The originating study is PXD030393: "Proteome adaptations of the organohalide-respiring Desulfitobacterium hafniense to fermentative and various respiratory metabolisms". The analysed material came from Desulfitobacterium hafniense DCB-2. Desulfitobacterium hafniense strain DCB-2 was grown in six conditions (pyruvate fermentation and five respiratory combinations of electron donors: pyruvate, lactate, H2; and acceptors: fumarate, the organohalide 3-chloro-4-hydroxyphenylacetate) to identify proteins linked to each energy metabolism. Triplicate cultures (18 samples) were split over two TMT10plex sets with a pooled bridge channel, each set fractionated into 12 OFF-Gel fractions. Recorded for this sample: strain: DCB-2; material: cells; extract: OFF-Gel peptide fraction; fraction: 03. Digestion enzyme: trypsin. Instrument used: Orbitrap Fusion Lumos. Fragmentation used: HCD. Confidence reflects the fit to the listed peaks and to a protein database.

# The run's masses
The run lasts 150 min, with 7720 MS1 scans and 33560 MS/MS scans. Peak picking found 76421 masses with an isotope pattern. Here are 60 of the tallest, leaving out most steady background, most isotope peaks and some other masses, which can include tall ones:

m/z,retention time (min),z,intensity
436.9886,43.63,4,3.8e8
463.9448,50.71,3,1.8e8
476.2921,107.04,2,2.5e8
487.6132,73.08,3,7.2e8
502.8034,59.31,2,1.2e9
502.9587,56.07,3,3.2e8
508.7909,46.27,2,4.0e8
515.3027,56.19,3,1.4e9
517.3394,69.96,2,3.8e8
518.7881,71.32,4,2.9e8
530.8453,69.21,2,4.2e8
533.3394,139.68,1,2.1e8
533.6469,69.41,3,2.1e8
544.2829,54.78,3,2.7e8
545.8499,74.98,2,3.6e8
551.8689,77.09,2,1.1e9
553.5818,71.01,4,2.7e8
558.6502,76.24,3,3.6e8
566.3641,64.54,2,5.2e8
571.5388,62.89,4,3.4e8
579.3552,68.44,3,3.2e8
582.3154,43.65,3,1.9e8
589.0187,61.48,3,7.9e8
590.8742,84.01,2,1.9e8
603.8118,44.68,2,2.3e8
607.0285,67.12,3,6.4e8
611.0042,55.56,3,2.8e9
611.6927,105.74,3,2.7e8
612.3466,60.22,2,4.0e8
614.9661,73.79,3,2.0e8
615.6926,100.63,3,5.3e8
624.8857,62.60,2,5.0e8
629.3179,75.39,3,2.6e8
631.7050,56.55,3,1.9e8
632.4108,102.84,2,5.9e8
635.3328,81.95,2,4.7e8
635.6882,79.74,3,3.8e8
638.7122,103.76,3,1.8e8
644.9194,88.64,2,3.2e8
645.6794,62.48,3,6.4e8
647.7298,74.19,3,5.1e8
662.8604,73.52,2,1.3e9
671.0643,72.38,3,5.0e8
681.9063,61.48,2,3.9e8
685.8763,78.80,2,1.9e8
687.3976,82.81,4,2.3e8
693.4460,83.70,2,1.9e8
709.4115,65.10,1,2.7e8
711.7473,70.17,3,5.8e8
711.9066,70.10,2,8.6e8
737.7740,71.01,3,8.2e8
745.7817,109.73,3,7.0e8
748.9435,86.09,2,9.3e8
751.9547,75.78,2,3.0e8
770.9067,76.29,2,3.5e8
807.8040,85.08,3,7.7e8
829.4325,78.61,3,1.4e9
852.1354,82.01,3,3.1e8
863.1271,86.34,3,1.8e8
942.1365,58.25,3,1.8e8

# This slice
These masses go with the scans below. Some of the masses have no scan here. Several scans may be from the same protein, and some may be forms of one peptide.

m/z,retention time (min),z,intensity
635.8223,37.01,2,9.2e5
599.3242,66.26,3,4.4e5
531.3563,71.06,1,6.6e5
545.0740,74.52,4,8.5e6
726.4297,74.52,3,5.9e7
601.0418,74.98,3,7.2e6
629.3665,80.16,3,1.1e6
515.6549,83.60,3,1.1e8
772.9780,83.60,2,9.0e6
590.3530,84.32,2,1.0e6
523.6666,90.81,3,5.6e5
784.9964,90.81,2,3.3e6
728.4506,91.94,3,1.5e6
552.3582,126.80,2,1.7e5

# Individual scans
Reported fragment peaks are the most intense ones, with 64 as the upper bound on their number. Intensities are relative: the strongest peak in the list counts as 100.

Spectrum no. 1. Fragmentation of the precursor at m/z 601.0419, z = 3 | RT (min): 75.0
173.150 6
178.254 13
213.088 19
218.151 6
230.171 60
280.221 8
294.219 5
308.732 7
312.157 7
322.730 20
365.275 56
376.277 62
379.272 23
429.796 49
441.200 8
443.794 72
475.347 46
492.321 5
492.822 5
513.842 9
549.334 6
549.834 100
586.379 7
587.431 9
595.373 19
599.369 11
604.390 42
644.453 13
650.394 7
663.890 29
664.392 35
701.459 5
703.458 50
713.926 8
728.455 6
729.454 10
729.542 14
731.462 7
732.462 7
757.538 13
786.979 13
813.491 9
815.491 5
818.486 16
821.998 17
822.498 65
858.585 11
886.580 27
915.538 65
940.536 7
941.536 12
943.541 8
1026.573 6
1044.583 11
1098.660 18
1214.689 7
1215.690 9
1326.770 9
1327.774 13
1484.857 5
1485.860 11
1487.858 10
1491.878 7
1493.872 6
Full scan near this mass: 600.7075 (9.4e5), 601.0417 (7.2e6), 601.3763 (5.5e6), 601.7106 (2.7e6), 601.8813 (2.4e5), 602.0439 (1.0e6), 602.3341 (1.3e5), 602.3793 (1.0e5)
Peak labels: 376.277 [y1 +K[+229.1629]], 475.347 [y2 +V], 604.390 [y3 +E], 703.458 [y4 +V], 818.486 [y5 +D], 915.538 [y6 +P], 1044.583 [y7 +E], 1214.689 [y9 +GI], 587.431 [b1 +[+229.1629]-K[+229.1629]], 294.219 [b1++], 644.453 [b2 +G], 322.730 [b2++], 757.538 [b3 +I], 379.272 [b3++], 886.580 [b4 +E], 443.794 [b4++], 492.321 [b5++ +P], 1098.660 [b6 +D], 549.834 [b6++], 599.369 [b7++ +V], 1326.770 [b8 +E], 663.890 [b8++], 586.379 [y3-H2O], 1026.573 [y7-H2O], 729.542 [a3], 858.585 [a4], 213.088 [PD internal], 312.157 [PDV internal], 441.200 [EPDV internal], 230.171 [cleaved tag], 492.822 [b5++ isotope], 664.392 [b8++ isotope], 1215.690 [y9 isotope], 1327.774 [b8 isotope]
Best candidate: [+229.1629]-K[+229.1629]GIEPDVEVK[+229.1629]
Confidence: confident, 99%
Protein: Carboxyl-terminal protease (Dhaf_4739, B8FYY2)

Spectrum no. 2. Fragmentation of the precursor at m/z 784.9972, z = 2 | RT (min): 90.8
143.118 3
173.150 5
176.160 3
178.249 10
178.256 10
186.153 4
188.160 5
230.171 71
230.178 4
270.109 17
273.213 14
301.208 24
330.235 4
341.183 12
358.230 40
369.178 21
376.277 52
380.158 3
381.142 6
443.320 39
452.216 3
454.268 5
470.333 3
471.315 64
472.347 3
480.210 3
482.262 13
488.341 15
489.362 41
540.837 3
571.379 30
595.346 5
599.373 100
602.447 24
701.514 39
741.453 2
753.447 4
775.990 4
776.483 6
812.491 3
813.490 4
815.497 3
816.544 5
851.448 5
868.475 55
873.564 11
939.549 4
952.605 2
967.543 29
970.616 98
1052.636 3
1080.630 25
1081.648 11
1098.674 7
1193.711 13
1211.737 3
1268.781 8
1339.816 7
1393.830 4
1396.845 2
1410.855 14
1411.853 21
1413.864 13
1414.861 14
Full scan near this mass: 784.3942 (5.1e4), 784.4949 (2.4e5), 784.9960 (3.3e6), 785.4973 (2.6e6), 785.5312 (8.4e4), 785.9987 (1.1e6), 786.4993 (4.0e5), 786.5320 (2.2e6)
Peak labels: 376.277 [y1 +K[+229.1629]], 489.362 [y2 +I], 602.447 [y3 +I], 701.514 [y4 +V], 816.544 [y5 +D], 873.564 [y6 +G], 970.616 [y7 +P], 1098.674 [y8 +Q], 1268.781 [y10 +GL], 301.208 [b1 +[+229.1629]-A], 358.230 [b2 +G], 471.315 [b3 +L], 599.373 [b4 +Q], 753.447 [b6 +PG], 868.475 [b7 +D], 967.543 [b8 +V], 1080.630 [b9 +I], 1193.711 [b10 +I], 952.605 [y7-H2O], 1081.648 [y8-NH3], 540.837 [y8-H2O++], 851.448 [b7-NH3], 273.213 [a1], 330.235 [a2], 443.320 [a3], 571.379 [a4], 939.549 [a8], 1052.636 [a9], 775.990 [parent-H2O++], 776.483 [parent-NH3++], 270.109 [PGD internal], 369.178 [PGDV internal], 482.262 [PGDVI internal], 595.346 [PGDVII internal], 230.171 [cleaved tag]
Best candidate: [+229.1629]-AGLQPGDVIIK[+229.1629]
Confidence: confident, 99%
Protein: Carboxyl-terminal protease (Dhaf_4739, B8FYY2)

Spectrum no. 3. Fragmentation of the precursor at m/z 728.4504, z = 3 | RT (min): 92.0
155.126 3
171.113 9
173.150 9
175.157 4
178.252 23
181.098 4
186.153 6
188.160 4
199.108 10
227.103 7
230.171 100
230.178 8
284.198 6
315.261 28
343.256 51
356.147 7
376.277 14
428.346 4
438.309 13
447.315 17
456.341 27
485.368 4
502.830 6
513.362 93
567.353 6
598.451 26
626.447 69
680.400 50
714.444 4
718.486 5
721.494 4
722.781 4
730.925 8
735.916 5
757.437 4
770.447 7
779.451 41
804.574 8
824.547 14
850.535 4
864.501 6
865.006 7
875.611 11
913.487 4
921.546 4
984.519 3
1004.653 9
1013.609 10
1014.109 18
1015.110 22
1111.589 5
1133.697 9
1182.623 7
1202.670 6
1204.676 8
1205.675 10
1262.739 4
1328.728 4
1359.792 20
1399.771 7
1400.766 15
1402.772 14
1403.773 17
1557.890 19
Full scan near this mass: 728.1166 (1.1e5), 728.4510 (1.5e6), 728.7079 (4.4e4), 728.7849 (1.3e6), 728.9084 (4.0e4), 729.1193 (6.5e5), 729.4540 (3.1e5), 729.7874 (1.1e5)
Peak labels: 376.277 [y1 +K[+229.1629]], 447.315 [y2 +A], 804.574 [y3 +K[+229.1629]], 875.611 [y4 +A], 438.309 [y4++], 1004.653 [y5 +E], 502.830 [y5++], 1133.697 [y6 +E], 567.353 [y6++], 1262.739 [y7 +E], 1359.792 [y8 +P], 680.400 [y8++], 730.925 [y9++ +T], 1557.890 [y10 +P], 779.451 [y10++], 864.501 [y12++ +GI], 343.256 [b1 +[+229.1629]-I], 456.341 [b2 +L], 513.362 [b3 +G], 626.447 [b4 +I], 824.547 [b6 +PT], 770.447 [y10-H2O++], 315.261 [a1], 428.346 [a2], 485.368 [a3], 598.451 [a4], 722.781 [parent-NH3+++], 171.113 [LG internal], 181.098 [PT-H2O internal], 199.108 [PT internal], 227.103 [PE internal], 284.198 [LGI internal], 356.147 [PEE internal], 913.487 [PEEEAK[+229.1629] internal], 230.171 [cleaved tag], 865.006 [y12++ isotope]
Best candidate: [+229.1629]-ILGIPTPEEEAK[+229.1629]AK[+229.1629]
Confidence: confident, 99%
Protein: Methylenetetrahydrofolate reductase (Dhaf_0077, B8FY41)

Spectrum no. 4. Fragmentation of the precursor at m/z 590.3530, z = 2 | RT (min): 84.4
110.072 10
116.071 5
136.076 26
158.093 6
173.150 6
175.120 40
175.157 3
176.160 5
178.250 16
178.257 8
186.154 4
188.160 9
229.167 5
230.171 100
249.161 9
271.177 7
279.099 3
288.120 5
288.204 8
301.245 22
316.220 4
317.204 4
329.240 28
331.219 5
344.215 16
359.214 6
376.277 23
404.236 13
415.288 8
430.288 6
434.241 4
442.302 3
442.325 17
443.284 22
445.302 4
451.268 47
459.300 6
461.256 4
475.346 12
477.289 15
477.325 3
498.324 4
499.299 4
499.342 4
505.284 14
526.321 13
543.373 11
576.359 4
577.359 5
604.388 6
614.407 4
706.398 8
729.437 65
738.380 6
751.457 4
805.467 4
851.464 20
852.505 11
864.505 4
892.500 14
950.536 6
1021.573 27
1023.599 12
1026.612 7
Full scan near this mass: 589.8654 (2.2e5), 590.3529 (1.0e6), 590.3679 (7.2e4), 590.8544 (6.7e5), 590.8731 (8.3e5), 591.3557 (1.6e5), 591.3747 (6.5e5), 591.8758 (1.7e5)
Peak labels: 175.120 [y1 +R], 288.204 [y2 +L], 451.268 [y3 +Y], 738.380 [y6 +TAD], 851.464 [y7 +I], 329.240 [b1 +[+229.1629]-V], 442.325 [b2 +I], 543.373 [b3 +T], 614.407 [b4 +A], 729.437 [b5 +D], 892.500 [b6 +Y], 158.093 [y1-NH3], 271.177 [y2-NH3], 434.241 [y3-NH3], 301.245 [a1], 864.505 [a6], 279.099 [DY internal], 288.120 [TAD internal], 136.076 [imm(Y)], 230.171 [cleaved tag]
Best candidate: [+229.1629]-VITADYLR
Confidence: confident, 99%
Protein: Methylated DNA-protein cysteine methyltransferase (Dhaf_2320, B8FTB7)

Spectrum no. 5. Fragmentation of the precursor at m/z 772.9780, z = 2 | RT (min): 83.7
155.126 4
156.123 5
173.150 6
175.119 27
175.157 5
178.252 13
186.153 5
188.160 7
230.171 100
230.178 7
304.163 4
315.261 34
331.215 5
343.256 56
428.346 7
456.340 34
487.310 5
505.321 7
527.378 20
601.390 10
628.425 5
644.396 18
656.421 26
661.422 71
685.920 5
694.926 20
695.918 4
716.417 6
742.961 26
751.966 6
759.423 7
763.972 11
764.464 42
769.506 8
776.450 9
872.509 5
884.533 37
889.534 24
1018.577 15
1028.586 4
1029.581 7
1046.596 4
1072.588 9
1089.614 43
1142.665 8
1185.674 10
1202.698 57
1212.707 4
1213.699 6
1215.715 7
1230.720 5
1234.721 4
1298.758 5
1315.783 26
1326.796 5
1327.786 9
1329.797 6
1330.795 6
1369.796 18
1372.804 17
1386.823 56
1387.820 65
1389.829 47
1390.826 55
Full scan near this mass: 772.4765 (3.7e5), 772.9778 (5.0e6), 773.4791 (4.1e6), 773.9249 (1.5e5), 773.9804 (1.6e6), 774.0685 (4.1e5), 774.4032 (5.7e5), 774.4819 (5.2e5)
Peak labels: 175.119 [y1 +R], 304.163 [y2 +E], 661.422 [y3 +K[+229.1629]], 776.450 [y4 +D], 889.534 [y5 +I], 1018.577 [y6 +E], 1089.614 [y7 +A], 1202.698 [y8 +L], 343.256 [b1 +[+229.1629]-L], 456.340 [b2 +L], 527.378 [b3 +A], 656.421 [b4 +E], 769.506 [b5 +I], 884.533 [b6 +D], 685.920 [b8++ +K[+229.1629]E], 644.396 [y3-NH3], 759.423 [y4-NH3], 872.509 [y5-NH3], 1072.588 [y7-NH3], 1185.674 [y8-NH3], 315.261 [a1], 428.346 [a2], 628.425 [a4], 763.972 [parent-H2O++], 764.464 [parent-NH3++], 487.310 [K[+229.1629]E internal], 230.171 [cleaved tag]
Best candidate: [+229.1629]-LLAEIDK[+229.1629]ER
Confidence: confident, 99%
Protein: Methylenetetrahydrofolate reductase (Dhaf_0077, B8FY41)

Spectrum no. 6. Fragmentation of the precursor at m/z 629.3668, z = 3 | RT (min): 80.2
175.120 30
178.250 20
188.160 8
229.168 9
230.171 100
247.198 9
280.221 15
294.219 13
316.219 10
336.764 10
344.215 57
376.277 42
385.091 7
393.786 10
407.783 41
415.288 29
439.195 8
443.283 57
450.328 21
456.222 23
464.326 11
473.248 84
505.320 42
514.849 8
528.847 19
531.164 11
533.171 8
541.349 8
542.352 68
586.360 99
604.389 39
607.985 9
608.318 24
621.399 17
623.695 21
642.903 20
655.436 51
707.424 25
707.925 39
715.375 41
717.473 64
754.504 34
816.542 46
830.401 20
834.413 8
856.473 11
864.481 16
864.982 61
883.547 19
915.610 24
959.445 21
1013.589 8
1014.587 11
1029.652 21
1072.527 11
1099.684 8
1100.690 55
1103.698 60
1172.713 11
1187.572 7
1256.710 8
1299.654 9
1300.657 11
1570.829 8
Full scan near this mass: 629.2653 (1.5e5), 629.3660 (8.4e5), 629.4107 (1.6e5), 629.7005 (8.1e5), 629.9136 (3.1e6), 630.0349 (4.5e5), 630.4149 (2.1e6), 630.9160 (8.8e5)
Peak labels: 175.120 [y1 +R], 473.248 [y4 +PSN], 715.375 [y6 +IE], 830.401 [y7 +D], 959.445 [y8 +E], 1072.527 [y9 +I], 1299.654 [y11 +LN], 294.219 [b1++ +[+229.1629]-K[+229.1629]], 407.783 [b3++ +LN], 464.326 [b4++ +I], 528.847 [b5++ +E], 586.360 [b6++ +D], 642.903 [b7++ +I], 707.424 [b8++ +E], 456.222 [y4-NH3], 623.695 [parent-NH3+++], 230.171 [cleaved tag], 707.925 [b8++ isotope], 1300.657 [y11 isotope]
Best candidate: [+229.1629]-K[+229.1629]LNIEDIEPSNR
Confidence: confident, 99%
Protein: ABC transporter related (Dhaf_1560, B8FP85)

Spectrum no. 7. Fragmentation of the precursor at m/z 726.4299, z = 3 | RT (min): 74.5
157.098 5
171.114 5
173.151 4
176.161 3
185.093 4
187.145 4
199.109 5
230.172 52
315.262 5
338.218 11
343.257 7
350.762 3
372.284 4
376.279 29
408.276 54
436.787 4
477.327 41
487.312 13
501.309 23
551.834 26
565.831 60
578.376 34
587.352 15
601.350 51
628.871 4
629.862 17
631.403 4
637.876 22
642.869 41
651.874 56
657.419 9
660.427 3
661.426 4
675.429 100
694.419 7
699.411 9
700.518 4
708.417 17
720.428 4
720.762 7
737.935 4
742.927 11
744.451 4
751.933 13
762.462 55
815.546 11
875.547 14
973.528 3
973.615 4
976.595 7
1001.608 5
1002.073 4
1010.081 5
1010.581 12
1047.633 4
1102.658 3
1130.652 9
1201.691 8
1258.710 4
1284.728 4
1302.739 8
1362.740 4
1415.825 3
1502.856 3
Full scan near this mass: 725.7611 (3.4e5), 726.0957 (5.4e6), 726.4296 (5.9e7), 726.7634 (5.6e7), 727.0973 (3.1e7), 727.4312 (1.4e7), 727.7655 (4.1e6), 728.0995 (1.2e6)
Peak labels: 376.279 [y1 +K[+229.1629]], 477.327 [y2 +T], 578.376 [y3 +T], 675.429 [y4 +P], 338.218 [y4++], 762.462 [y5 +S], 875.547 [y6 +L], 976.595 [y7 +T], 1047.633 [y8 +A], 1362.740 [y11 +GEE], 343.257 [b1 +[+229.1629]-L], 700.518 [b2 +K[+229.1629]], 350.762 [b2++], 815.546 [b3 +D], 408.276 [b3++], 436.787 [b4++ +G], 1001.608 [b5 +E], 501.309 [b5++], 1130.652 [b6 +E], 565.831 [b6++], 1201.691 [b7 +A], 601.350 [b7++], 1302.739 [b8 +T], 651.874 [b8++], 1415.825 [b9 +L], 708.417 [b9++], 1502.856 [b10 +S], 751.933 [b10++], 657.419 [y4-H2O], 744.451 [y5-H2O], 1284.728 [b8-H2O], 642.869 [b8-H2O++], 699.411 [b9-H2O++], 742.927 [b10-H2O++], 315.262 [a1], 973.615 [a5], 1102.658 [a6], 720.428 [parent-H2O+++], 720.762 [parent-NH3+++], 157.098 [SP-CO internal], 171.114 [PT-CO internal], 185.093 [SP internal], 199.109 [PT internal], 230.172 [cleaved tag]
Best candidate: [+229.1629]-LK[+229.1629]DGEEATLSPTTK[+229.1629]
Confidence: confident, 99%
Protein: Carboxyl-terminal protease (Dhaf_4739, B8FYY2)

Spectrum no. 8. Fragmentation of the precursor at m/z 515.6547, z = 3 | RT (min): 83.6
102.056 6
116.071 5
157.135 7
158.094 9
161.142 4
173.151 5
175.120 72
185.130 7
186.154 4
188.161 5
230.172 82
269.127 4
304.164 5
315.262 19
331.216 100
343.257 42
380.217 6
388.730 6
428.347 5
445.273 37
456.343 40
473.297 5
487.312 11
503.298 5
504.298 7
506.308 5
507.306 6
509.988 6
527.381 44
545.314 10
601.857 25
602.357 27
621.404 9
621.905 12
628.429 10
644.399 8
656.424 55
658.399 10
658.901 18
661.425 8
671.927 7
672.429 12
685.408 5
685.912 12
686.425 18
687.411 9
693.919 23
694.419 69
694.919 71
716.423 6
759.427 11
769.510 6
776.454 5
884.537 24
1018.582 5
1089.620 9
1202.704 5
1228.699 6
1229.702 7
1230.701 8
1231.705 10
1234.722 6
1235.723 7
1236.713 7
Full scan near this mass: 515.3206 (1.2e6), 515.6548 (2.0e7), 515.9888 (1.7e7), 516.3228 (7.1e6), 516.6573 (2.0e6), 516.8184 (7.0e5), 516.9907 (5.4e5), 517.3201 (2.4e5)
The same neutral mass as scan 5, in a different charge state and at about the same time. Recurring here: that scan's b6, y1, y2, y3, y4, y6, y7 and y8.
Peak labels: 175.120 [y1 +R], 304.164 [y2 +E], 661.425 [y3 +K[+229.1629]], 331.216 [y3++], 776.454 [y4 +D], 388.730 [y4++], 445.273 [y5++ +I], 1018.582 [y6 +E], 1089.620 [y7 +A], 545.314 [y7++], 1202.704 [y8 +L], 601.857 [y8++], 343.257 [b1 +[+229.1629]-L], 456.343 [b2 +L], 527.381 [b3 +A], 656.424 [b4 +E], 769.510 [b5 +I], 884.537 [b6 +D], 621.404 [b7++ +K[+229.1629]], 158.094 [y1-NH3], 644.399 [y3-NH3], 759.427 [y4-NH3], 380.217 [y4-NH3++], 315.262 [a1], 428.347 [a2], 628.429 [a4], 157.135 [LA-CO internal], 185.130 [LA internal], 473.297 [DK[+229.1629] internal], 487.312 [K[+229.1629]E internal], 102.056 [imm(E)], 230.172 [cleaved tag], 602.357 [y8++ isotope], 621.905 [b7++ isotope]
Best candidate: [+229.1629]-LLAEIDK[+229.1629]ER
Confidence: confident, 99%
Protein: Methylenetetrahydrofolate reductase (Dhaf_0077, B8FY41)

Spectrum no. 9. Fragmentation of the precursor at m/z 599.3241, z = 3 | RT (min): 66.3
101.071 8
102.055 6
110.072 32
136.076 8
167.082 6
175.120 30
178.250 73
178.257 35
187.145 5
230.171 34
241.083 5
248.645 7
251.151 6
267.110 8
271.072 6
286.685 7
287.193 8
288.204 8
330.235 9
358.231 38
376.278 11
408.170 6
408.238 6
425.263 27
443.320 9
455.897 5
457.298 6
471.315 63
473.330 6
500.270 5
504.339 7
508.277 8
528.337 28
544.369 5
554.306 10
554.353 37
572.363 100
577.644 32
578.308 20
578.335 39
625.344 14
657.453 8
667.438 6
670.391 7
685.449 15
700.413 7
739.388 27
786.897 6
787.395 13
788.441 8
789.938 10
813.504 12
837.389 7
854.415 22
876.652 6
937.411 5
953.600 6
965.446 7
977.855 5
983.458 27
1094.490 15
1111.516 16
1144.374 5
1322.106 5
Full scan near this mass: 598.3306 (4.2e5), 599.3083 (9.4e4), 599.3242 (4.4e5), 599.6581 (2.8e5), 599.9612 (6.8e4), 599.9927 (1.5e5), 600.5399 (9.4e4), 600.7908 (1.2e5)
Peak labels: 175.120 [y1 +R], 288.204 [y2 +I], 425.263 [y3 +H], 554.306 [y4 +E], 625.344 [y5 +A], 739.388 [y6 +N], 854.415 [y7 +N[+0.9840]], 983.458 [y8 +E], 1111.516 [y9 +Q], 287.193 [b1 +[+229.1629]-G], 358.231 [b2 +A], 471.315 [b3 +I], 572.363 [b4 +T], 685.449 [b5 +I], 813.504 [b6 +Q], 408.238 [y3-NH3], 837.389 [y7-NH3], 965.446 [y8-H2O], 1094.490 [y9-NH3], 554.353 [b4-H2O], 667.438 [b5-H2O], 330.235 [a2], 443.320 [a3], 544.369 [a4], 657.453 [a5], 251.151 [HI internal], 267.110 [EH internal], 101.071 [imm(Q)], 102.055 [imm(E)], 110.072 [imm(H)], 230.171 [cleaved tag]
Best candidate: [+229.1629]-GAITIQEN[+0.9840]NAEHIR
Confidence: probable, 95%
Protein: chorismate mutase (Dhaf_3395, B8FPI1)

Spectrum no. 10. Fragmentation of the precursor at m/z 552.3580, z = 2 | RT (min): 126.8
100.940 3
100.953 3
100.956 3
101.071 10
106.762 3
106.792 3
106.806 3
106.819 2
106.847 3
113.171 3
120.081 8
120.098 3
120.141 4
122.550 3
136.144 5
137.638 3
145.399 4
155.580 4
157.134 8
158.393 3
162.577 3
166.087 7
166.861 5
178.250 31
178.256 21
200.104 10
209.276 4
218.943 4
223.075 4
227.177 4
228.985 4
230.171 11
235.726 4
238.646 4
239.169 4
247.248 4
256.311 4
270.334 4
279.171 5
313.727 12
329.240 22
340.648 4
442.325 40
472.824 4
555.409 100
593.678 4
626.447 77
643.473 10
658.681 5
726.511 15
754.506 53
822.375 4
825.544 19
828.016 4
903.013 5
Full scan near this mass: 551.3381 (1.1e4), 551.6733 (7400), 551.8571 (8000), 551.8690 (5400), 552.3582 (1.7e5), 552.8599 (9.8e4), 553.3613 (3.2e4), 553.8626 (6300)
Peak labels: 166.087 [y1 +F], 279.171 [y2 +L], 329.240 [b1 +[+229.1629]-V], 442.325 [b2 +L], 555.409 [b3 +L], 626.447 [b4 +A], 754.506 [b5 +Q], 825.544 [b6 +A], 726.511 [a5], 200.104 [AQ internal], 227.177 [LL internal], 101.071 [imm(Q)], 120.081 [imm(F)], 230.171 [cleaved tag]
Best candidate: [+229.1629]-VLLAQALF
Confidence: confident, 99%
Protein: ABC transporter related (Dhaf_1560, B8FP85)

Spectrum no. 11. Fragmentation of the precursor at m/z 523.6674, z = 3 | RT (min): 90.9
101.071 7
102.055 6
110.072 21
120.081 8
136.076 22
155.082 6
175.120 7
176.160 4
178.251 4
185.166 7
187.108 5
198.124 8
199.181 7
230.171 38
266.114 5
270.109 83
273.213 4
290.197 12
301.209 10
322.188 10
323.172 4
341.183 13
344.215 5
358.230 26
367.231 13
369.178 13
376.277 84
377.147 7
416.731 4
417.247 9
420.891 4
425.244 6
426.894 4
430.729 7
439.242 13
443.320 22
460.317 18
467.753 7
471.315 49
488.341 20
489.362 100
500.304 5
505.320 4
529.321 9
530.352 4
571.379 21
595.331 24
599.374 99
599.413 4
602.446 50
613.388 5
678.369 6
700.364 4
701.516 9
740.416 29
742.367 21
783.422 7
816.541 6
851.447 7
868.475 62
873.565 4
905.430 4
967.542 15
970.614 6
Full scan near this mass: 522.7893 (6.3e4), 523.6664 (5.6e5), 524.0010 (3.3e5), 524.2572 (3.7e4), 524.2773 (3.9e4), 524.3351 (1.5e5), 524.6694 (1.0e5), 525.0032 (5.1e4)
The same neutral mass as scan 2, in a different charge state and at about the same time. The peaks in common include that scan's b8, y1, y2, y3, y4, y5, y6 and y7.
Peak labels: 376.277 [y1 +K[+229.1629]], 489.362 [y2 +I], 602.446 [y3 +I], 701.516 [y4 +V], 816.541 [y5 +D], 873.565 [y6 +G], 970.614 [y7 +P], 301.209 [b1 +[+229.1629]-A], 358.230 [b2 +G], 471.315 [b3 +L], 599.374 [b4 +Q], 868.475 [b7 +PGD], 967.542 [b8 +V], 851.447 [b7-NH3], 273.213 [a1], 443.320 [a3], 571.379 [a4], 155.082 [PG internal], 270.109 [PGD internal], 369.178 [PGDV internal], 101.071 [imm(Q)], 230.171 [cleaved tag]
Best candidate: [+229.1629]-AGLQPGDVIIK[+229.1629]
Confidence: confident, 99%
Protein: Carboxyl-terminal protease (Dhaf_4739, B8FYY2)

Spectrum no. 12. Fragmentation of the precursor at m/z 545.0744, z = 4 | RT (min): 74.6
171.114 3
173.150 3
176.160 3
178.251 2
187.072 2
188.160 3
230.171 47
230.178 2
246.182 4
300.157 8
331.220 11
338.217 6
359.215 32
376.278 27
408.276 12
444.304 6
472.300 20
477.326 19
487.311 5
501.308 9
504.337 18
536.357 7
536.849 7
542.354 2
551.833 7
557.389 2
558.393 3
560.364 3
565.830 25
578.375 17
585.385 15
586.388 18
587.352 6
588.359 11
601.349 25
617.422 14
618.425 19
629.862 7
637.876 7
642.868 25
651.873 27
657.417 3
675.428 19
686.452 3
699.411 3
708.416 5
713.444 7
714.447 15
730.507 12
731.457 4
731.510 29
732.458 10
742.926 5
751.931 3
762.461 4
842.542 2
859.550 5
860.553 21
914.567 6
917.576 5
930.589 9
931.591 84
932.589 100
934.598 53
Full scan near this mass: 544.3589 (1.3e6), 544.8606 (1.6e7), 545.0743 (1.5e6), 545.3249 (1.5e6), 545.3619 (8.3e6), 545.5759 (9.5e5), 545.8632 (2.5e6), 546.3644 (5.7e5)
Same neutral mass as scan 7, at another charge and at about the same time. Shared peaks include scan 7's b9++, b10++, y1, y2, y3, y4, y4++ and y5.
Peak labels: 376.278 [y1 +K[+229.1629]], 477.326 [y2 +T], 578.375 [y3 +T], 675.428 [y4 +P], 338.217 [y4++], 762.461 [y5 +S], 408.276 [b3++ +[+229.1629]-LK[+229.1629]D], 501.308 [b5++ +GE], 565.830 [b6++ +E], 601.349 [b7++ +A], 651.873 [b8++ +T], 708.416 [b9++ +L], 751.931 [b10++ +S], 560.364 [y3-H2O], 657.417 [y4-H2O], 642.868 [b8-H2O++], 699.411 [b9-H2O++], 742.926 [b10-H2O++], 300.157 [PTT internal], 230.171 [cleaved tag]
Best candidate: [+229.1629]-LK[+229.1629]DGEEATLSPTTK[+229.1629]
Confidence: confident, 99%
Protein: Carboxyl-terminal protease (Dhaf_4739, B8FYY2)

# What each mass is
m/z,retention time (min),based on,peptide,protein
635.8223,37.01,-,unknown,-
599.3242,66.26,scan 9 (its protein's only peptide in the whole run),[+229.1629]-GAITIQEN[+0.9840]NAEHIR,chorismate mutase (B8FPI1) (rests on one peptide)
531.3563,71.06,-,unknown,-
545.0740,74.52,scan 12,[+229.1629]-LK[+229.1629]DGEEATLSPTTK[+229.1629],Carboxyl-terminal protease (B8FYY2)
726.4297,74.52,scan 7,[+229.1629]-LK[+229.1629]DGEEATLSPTTK[+229.1629],Carboxyl-terminal protease (B8FYY2)
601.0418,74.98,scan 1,[+229.1629]-K[+229.1629]GIEPDVEVK[+229.1629],Carboxyl-terminal protease (B8FYY2)
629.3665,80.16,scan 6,[+229.1629]-K[+229.1629]LNIEDIEPSNR,ABC transporter related (B8FP85)
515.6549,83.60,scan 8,[+229.1629]-LLAEIDK[+229.1629]ER,Methylenetetrahydrofolate reductase (B8FY41)
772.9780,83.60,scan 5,[+229.1629]-LLAEIDK[+229.1629]ER,Methylenetetrahydrofolate reductase (B8FY41)
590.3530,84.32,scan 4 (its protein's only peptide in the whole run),[+229.1629]-VITADYLR,Methylated DNA-protein cysteine methyltransferase (B8FTB7) (rests on one peptide)
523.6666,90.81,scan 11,[+229.1629]-AGLQPGDVIIK[+229.1629],Carboxyl-terminal protease (B8FYY2)
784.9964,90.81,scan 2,[+229.1629]-AGLQPGDVIIK[+229.1629],Carboxyl-terminal protease (B8FYY2)
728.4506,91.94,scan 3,[+229.1629]-ILGIPTPEEEAK[+229.1629]AK[+229.1629],Methylenetetrahydrofolate reductase (B8FY41)
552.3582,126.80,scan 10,[+229.1629]-VLLAQALF,ABC transporter related (B8FP85)

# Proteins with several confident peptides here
- Scans 1, 2, 7, 11 and 12: 3 peptides of Carboxyl-terminal protease (Dhaf_4739, B8FYY2). These scans cover residues 129-139 and 354-377 of its 395 residues.
- Scans 3, 5 and 8: 2 peptides of Methylenetetrahydrofolate reductase (Dhaf_0077, B8FY41). These scans cover residues 252-260 and 504-517 of its 523 residues.
- Scans 6 and 10: 2 peptides of ABC transporter related (Dhaf_1560, B8FP85). These scans cover residues 188-195 and 315-326 of its 554 residues.